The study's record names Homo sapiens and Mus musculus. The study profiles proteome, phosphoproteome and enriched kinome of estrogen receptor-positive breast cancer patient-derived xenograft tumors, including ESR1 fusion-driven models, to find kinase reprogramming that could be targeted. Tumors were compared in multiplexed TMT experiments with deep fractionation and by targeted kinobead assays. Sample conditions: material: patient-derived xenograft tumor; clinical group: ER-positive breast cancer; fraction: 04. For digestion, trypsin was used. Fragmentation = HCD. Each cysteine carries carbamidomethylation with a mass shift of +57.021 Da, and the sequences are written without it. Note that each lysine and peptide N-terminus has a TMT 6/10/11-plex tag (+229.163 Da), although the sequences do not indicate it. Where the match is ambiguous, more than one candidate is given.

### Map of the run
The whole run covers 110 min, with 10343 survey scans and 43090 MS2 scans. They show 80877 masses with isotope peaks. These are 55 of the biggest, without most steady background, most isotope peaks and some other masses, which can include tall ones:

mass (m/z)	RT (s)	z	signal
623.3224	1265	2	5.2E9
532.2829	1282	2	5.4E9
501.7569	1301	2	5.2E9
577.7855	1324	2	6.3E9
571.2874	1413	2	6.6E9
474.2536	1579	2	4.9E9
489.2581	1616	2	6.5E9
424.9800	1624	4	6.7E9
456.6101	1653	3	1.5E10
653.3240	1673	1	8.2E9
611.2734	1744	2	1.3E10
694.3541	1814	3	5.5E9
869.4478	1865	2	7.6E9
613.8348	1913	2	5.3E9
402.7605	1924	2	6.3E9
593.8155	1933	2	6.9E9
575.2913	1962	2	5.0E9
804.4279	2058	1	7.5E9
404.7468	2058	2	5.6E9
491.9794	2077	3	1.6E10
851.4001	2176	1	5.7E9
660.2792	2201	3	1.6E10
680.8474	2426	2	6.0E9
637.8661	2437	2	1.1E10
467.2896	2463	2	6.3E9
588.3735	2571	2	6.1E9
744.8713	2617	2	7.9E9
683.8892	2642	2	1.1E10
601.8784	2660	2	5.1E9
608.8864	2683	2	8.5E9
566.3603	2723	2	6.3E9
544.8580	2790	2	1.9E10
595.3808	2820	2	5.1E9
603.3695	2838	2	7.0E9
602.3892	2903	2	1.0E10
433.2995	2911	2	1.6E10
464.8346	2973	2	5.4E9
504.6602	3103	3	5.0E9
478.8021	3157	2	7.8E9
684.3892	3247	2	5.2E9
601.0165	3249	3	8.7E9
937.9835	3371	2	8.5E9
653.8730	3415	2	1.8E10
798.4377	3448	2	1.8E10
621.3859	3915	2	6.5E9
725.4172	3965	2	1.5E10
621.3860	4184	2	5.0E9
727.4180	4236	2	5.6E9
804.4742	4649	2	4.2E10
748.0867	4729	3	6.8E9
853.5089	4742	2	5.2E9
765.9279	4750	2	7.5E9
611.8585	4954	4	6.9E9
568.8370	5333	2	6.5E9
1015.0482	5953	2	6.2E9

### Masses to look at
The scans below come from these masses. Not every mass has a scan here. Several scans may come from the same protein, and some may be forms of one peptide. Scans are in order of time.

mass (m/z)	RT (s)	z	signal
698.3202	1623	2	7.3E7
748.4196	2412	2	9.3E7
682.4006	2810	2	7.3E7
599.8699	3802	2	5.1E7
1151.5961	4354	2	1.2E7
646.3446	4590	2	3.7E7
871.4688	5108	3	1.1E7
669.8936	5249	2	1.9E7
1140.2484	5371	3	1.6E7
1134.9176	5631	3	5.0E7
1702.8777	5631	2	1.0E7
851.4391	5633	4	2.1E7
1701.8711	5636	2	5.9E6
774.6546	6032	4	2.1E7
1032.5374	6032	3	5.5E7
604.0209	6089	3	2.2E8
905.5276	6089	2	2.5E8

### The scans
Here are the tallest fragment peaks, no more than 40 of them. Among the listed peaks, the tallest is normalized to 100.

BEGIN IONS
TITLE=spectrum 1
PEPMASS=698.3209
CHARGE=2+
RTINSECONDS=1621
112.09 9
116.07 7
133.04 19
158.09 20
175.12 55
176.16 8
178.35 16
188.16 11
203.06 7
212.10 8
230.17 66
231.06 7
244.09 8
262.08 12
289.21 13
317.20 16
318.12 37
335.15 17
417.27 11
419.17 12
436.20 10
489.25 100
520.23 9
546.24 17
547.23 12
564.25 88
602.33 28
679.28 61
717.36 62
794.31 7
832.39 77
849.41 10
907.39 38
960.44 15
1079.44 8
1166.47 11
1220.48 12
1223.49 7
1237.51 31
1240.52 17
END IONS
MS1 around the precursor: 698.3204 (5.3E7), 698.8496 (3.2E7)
Call: SGDLDDQTCR (very high)
Ions assigned:
  112.09 R-NH3 immonium
  133.04 C(cam) immonium
  158.09 y(1)-NH3
  175.12 y(1)
  230.17 cleaved tag
  231.06 int. DD
  244.09 int. DQ
  262.08 int. TC
  289.21 a(1)
  317.20 b(1)
  318.12 y(2)-NH3
  335.15 y(2)
  419.17 y(3)-NH3
  436.20 y(3)
  489.25 b(3)
  546.24 y(4)-H2O
  547.23 y(4)-NH3
  564.25 y(4)
  602.33 b(4)
  679.28 y(5)
  717.36 b(5)
  794.31 y(6)
  832.39 b(6)
  907.39 y(7)
  960.44 b(7)
  1079.44 y(9)

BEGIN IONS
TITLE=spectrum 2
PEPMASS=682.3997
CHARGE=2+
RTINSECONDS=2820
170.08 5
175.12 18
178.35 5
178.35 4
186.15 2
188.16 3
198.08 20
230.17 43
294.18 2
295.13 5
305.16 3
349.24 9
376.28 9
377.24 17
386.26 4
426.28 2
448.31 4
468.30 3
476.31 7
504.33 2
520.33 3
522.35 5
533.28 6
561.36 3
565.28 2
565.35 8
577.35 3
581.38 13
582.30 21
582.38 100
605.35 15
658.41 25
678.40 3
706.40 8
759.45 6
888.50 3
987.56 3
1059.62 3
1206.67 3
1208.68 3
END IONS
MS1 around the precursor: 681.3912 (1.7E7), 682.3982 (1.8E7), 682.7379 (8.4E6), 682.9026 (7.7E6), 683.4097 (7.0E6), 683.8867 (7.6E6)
Call: FVETPGQK (very high)
Ions assigned:
  230.17 cleaved tag
  349.24 a(1)
  376.28 y(1)
  377.24 b(1)
  448.31 a(2)
  476.31 b(2)
  504.33 y(2)
  561.36 y(3)
  577.35 a(3)
  605.35 b(3)
  658.41 y(4)
  678.40 a(4)
  706.40 b(4)
  759.45 y(5)
  888.50 y(6)
  987.56 y(7)

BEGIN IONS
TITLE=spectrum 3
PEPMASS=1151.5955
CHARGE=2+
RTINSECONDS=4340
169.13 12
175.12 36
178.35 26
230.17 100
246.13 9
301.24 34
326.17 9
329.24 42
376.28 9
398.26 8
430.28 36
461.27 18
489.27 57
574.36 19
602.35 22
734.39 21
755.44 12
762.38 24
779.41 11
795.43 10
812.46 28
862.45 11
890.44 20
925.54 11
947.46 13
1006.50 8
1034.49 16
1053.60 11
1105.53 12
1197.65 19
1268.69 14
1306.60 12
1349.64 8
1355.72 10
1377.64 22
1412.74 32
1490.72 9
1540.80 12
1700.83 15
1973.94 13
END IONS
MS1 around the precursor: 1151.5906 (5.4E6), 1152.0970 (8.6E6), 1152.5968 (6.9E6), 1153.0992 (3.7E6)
Call: VCLCQGSAGSGAIGPVEAAIR (very high)
Ions assigned:
  175.12 y(1)
  230.17 cleaved tag
  301.24 a(1)
  326.17 int. PVE
  329.24 b(1)
  430.28 y(4)
  461.27 a(2)
  489.27 b(2)
  574.36 a(3)
  602.35 b(3)
  734.39 a(4)
  755.44 y(7)
  762.38 b(4)
  795.43 y(8)-NH3
  812.46 y(8)
  862.45 a(5)
  890.44 b(5)
  925.54 y(9)
  947.46 b(6)
  1006.50 a(7)
  1034.49 b(7)
  1053.60 y(11)
  1105.53 b(8)
  1197.65 y(13)
  1268.69 y(14)
  1306.60 b(11)
  1349.64 a(12)
  1355.72 y(15)
  1377.64 b(12)
  1412.74 y(16)
  1490.72 b(13)
  1540.80 y(17)
  1700.83 y(18)
  1973.94 y(20)

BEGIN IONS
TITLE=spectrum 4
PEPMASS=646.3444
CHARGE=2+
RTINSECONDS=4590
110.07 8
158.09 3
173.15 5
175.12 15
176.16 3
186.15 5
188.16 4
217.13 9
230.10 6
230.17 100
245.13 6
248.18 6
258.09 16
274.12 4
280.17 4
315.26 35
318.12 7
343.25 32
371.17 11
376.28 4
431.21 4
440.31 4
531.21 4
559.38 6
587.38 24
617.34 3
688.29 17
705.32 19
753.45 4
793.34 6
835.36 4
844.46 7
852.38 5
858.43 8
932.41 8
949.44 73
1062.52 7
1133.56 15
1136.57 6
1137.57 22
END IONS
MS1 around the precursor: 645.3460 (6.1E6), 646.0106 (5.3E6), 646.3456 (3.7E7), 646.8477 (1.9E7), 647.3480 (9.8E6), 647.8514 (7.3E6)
Call: LPFPCLCR (very high)
Ions assigned:
  158.09 y(1)-NH3
  175.12 y(1)
  217.13 int. PF-CO
  230.10 int. PC-CO
  230.17 cleaved tag
  245.13 int. PF
  258.09 int. PC
  274.12 int. CL
  315.26 a(1)
  318.12 y(2)-NH3
  343.25 b(1)
  371.17 int. PCL
  431.21 y(3)-NH3
  440.31 b(2)
  531.21 int. PCLC
  559.38 a(3)
  587.38 b(3)
  688.29 y(5)-NH3
  705.32 y(5)
  835.36 y(6)-NH3
  844.46 b(5)
  852.38 y(6)
  932.41 y(7)-NH3
  949.44 y(7)

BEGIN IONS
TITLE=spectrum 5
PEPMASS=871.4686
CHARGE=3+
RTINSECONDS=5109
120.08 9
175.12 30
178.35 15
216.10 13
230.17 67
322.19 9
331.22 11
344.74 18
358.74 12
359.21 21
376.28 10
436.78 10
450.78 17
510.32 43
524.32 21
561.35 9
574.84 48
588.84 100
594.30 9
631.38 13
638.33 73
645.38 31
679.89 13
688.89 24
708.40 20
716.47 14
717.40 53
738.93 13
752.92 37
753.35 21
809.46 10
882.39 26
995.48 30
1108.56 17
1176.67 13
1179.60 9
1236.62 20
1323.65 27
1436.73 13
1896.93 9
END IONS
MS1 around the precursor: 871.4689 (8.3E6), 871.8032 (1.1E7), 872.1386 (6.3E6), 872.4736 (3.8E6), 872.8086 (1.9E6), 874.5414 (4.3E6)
Call: EKPSFELSGALLEDTNTFR (very high)
Ions assigned:
  120.08 F immonium
  175.12 y(1)
  216.10 int. TN
  230.17 cleaved tag
  322.19 y(2)
  331.22 a(1)
  358.74 b(2) 2+
  359.21 b(1)
  450.78 b(4) 2+
  524.32 b(5) 2+
  588.84 b(6) 2+
  638.33 y(5)
  645.38 b(7) 2+
  679.89 b(8)-H2O 2+
  688.89 b(8) 2+
  708.40 b(9)-H2O 2+
  716.47 b(2)
  717.40 b(9) 2+
  752.92 b(10) 2+
  753.35 y(6)
  809.46 b(11) 2+
  882.39 y(7)
  995.48 y(8)
  1108.56 y(9)
  1176.67 b(6)
  1179.60 y(10)
  1236.62 y(11)
  1323.65 y(12)
  1436.73 y(13)
  1896.93 y(17)

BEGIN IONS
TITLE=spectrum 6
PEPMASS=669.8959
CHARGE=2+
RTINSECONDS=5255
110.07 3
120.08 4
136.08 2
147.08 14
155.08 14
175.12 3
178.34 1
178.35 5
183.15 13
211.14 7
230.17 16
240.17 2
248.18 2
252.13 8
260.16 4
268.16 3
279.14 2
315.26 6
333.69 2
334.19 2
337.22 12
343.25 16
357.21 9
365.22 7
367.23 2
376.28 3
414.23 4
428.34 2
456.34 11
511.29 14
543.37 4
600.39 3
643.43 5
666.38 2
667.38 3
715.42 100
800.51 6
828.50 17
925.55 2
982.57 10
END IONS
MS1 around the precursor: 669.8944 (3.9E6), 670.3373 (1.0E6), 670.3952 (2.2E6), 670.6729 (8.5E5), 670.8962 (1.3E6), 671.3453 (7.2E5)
Call: LISGDIPGPLQ (very high)
Ions assigned:
  147.08 y(1)
  155.08 int. PG
  183.15 int. IP-CO
  211.14 int. IP
  230.17 cleaved tag
  252.13 int. PGP
  260.16 y(2)
  268.16 int. IPG
  315.26 a(1)
  343.25 b(1)
  357.21 y(3)
  365.22 int. IPGP
  414.23 y(4)
  428.34 a(2)
  456.34 b(2)
  511.29 y(5)
  543.37 b(3)
  600.39 b(4)
  715.42 b(5)
  800.51 a(6)
  828.50 b(6)
  925.55 b(7)
  982.57 b(8)

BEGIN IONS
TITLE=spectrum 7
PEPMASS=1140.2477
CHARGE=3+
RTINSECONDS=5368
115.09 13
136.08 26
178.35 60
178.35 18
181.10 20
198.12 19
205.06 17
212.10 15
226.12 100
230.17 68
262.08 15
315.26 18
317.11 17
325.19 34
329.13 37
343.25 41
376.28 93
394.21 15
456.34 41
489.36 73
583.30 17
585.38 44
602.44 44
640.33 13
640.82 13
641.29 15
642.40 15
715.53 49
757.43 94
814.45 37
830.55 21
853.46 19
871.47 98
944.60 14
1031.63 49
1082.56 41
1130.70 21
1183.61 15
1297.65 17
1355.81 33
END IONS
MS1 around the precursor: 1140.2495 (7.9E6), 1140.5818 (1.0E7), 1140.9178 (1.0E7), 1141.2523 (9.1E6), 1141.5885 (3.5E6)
Call: LLEGDGGPNTGGM(ox)GAYCPAPQVSNDLLLK (very high)
Ions assigned:
  136.08 Y immonium
  198.12 int. PQ-CO
  205.06 int. GM(ox)
  212.10 int. PN
  226.12 int. PQ
  230.17 cleaved tag
  262.08 int. GGM(ox)
  315.26 a(1)
  317.11 int. SND
  325.19 int. PQV
  329.13 int. CPA
  343.25 b(1)
  376.28 y(1)
  394.21 int. PAPQ
  456.34 b(2)
  489.36 y(2)
  585.38 b(3)
  602.44 y(3)
  641.29 int. PQVSND
  642.40 b(4)
  715.53 y(4)
  757.43 b(5)
  814.45 b(6)
  830.55 y(5)
  853.46 b(7)-H2O
  871.47 b(7)
  944.60 y(6)
  1031.63 y(7)
  1082.56 b(9)
  1130.70 y(8)
  1183.61 b(10)
  1297.65 b(12)
  1355.81 y(10)

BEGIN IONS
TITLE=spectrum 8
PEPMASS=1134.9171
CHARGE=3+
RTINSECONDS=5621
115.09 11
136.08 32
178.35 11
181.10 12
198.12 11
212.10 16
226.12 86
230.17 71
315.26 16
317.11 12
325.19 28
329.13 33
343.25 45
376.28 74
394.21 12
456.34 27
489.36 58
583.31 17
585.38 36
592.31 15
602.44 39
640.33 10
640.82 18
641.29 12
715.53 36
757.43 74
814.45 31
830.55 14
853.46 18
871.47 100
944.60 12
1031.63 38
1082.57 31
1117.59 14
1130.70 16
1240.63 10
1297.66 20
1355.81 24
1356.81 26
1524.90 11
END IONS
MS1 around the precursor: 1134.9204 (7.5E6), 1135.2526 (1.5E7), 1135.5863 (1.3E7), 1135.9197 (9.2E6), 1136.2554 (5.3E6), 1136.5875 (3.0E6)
Against scan 7, this peptide measures about 15.99 Da lighter. Shared peaks include that scan's y(2), y(3), y(4), y(5), y(6), y(7), y(8) and y(10).
Call: LLEGDGGPNTGGMGAYCPAPQVSNDLLLK (very high)
Ions assigned:
  136.08 Y immonium
  198.12 int. PQ-CO
  212.10 int. PN
  226.12 int. PQ
  230.17 cleaved tag
  315.26 a(1)
  317.11 int. SND
  325.19 int. PQV
  329.13 int. CPA
  343.25 b(1)
  376.28 y(1)
  394.21 int. PAPQ
  456.34 b(2)
  489.36 y(2)
  585.38 b(3)
  602.44 y(3)
  641.29 int. PQVSND
  715.53 y(4)
  757.43 b(5)
  814.45 b(6)
  830.55 y(5)
  853.46 b(7)-H2O
  871.47 b(7)
  944.60 y(6)
  1031.63 y(7)
  1082.57 b(9)
  1130.70 y(8)
  1240.63 b(11)
  1297.66 b(12)
  1355.81 y(10)
  1356.81 y(10) 13C

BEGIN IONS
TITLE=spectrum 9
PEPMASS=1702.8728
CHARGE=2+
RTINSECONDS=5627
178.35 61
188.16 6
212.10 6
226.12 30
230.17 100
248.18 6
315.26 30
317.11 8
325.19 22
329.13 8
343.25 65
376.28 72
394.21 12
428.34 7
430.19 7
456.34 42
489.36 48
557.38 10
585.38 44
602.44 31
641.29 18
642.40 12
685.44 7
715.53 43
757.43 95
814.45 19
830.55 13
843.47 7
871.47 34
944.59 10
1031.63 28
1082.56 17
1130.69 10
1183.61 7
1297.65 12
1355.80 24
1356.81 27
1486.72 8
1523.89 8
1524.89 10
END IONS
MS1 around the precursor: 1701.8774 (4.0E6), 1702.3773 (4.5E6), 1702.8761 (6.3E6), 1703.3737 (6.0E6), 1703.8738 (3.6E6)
Call: LLEGDGGPNTGGMGAYCPAPQVSNDLLLK with an M+2 precursor (very high)
Ions assigned:
  212.10 int. PN
  226.12 int. PQ
  230.17 cleaved tag
  315.26 a(1)
  317.11 int. SND
  325.19 int. PQV
  329.13 int. CPA
  343.25 b(1)
  376.28 y(1)
  394.21 int. PAPQ
  428.34 a(2)
  430.19 int. SNDL
  456.34 b(2)
  489.36 y(2)
  557.38 a(3)
  585.38 b(3)
  602.44 y(3)
  641.29 int. PQVSND
  642.40 b(4)
  715.53 y(4)
  757.43 b(5)
  814.45 b(6)
  830.55 y(5)
  843.47 a(7)
  871.47 b(7)
  944.59 y(6)
  1031.63 y(7)
  1082.56 b(9)
  1130.69 y(8)
  1183.61 b(10)
  1297.65 b(12)
  1355.80 y(10)
  1356.81 y(10) 13C
  1523.89 y(12)
  1524.89 y(12) 13C

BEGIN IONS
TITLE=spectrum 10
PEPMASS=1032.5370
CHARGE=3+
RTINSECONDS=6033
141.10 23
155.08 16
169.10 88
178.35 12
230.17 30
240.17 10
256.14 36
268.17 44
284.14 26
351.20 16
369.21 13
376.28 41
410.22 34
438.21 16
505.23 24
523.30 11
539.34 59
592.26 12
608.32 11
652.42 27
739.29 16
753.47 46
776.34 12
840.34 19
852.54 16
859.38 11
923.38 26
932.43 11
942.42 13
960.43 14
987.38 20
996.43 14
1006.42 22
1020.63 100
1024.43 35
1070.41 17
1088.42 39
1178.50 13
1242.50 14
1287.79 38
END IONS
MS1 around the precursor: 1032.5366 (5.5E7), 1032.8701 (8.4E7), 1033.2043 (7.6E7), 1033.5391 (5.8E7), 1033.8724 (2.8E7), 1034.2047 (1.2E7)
Call: CDSM(ox)TM(ox)TPGPWLGLPAVPAVTLYK (very high)
Ions assigned:
  141.10 int. PA-CO
  155.08 int. PG
  169.10 int. PA
  230.17 cleaved tag
  256.14 int. PW-CO
  268.17 int. GLP
  284.14 int. PW
  369.21 int. PAVT
  376.28 y(1)
  438.21 int. PGPW
  505.23 b(2)
  539.34 y(2)
  592.26 b(3)
  608.32 int. PGPWLG
  652.42 y(3)
  739.29 b(4)
  753.47 y(4)
  776.34 b(5)-CH4SO
  840.34 b(5)
  852.54 y(5)
  923.38 b(6)-CH4SO
  987.38 b(6)
  1020.63 y(7)
  1024.43 b(7)-CH4SO
  1070.41 b(7)-H2O
  1088.42 b(7)
  1178.50 b(9)-CH4SO
  1242.50 b(9)
  1287.79 y(10)

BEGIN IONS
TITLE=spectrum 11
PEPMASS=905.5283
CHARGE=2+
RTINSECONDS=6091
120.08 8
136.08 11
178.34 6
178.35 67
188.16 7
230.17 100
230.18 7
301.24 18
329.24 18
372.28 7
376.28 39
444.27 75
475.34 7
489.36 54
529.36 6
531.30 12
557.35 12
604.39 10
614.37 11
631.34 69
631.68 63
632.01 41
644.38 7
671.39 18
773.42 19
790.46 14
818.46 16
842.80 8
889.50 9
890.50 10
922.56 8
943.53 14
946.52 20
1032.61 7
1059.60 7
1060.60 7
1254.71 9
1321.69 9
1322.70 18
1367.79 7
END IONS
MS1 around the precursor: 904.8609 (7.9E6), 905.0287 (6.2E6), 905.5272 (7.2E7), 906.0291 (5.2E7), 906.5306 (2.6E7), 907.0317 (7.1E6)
Call: VDLGGFAGLFDLK (very high)
Ions assigned:
  120.08 F immonium
  230.17 cleaved tag
  301.24 a(1)
  329.24 b(1)
  376.28 y(1)
  444.27 b(2)
  489.36 y(2)
  529.36 a(3)
  557.35 b(3)
  604.39 y(3)
  614.37 b(4)
  671.39 b(5)
  790.46 a(6)
  818.46 b(6)
  889.50 b(7)
  946.52 b(8)
  1059.60 b(9)
  1060.60 b(9) 13C
  1321.69 b(11)

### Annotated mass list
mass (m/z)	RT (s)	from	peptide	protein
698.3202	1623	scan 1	SGDLDDQTCR	SSB
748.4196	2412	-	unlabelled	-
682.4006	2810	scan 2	FVETPGQK	SSB
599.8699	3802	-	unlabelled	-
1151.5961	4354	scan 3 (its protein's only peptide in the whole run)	VCLCQGSAGSGAIGPVEAAIR	BOLA1 (rests on one peptide)
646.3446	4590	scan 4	LPFPCLCR	PDXDC1 (or a close relative)
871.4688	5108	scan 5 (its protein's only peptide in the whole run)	EKPSFELSGALLEDTNTFR	SNIP1 (rests on one peptide)
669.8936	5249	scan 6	LISGDIPGPLQ	PDXDC1
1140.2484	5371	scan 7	LLEGDGGPNTGGM(ox)GAYCPAPQVSNDLLLK	GART
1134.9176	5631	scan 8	LLEGDGGPNTGGMGAYCPAPQVSNDLLLK	GART
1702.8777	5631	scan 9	LLEGDGGPNTGGMGAYCPAPQVSNDLLLK with an M+2 precursor	GART
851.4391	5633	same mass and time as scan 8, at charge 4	LLEGDGGPNTGGMGAYCPAPQVSNDLLLK	GART
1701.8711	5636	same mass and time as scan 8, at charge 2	LLEGDGGPNTGGMGAYCPAPQVSNDLLLK	GART
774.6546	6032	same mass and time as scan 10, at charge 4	CDSM(ox)TM(ox)TPGPWLGLPAVPAVTLYK	PDXDC1 (or a close relative)
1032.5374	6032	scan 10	CDSM(ox)TM(ox)TPGPWLGLPAVPAVTLYK	PDXDC1 (or a close relative)
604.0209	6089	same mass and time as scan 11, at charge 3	VDLGGFAGLFDLK	GART
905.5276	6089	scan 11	VDLGGFAGLFDLK	GART

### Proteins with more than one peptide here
- Scans 1 and 2: 2 peptides of Lupus La protein (SSB, P05455, Homo sapiens). These scans cover residues 167-174 and 237-246 of its 408 residues.
- Scans 4, 6 and 10: 3 peptides of Pyridoxal-dependent decarboxylase domain-containing protein 1 (PDXDC1, Q6P996, Homo sapiens). These scans cover residues 42-52, 196-203 and 292-315 of its 788 residues. 2 of the peptides could also come from a close relative.
- Scans 7, 8, 9 and 11: 2 peptides of Trifunctional purine biosynthetic protein adenosine-3 (GART, P22102, Homo sapiens). These scans cover residues 221-249 and 468-480 of its 1010 residues.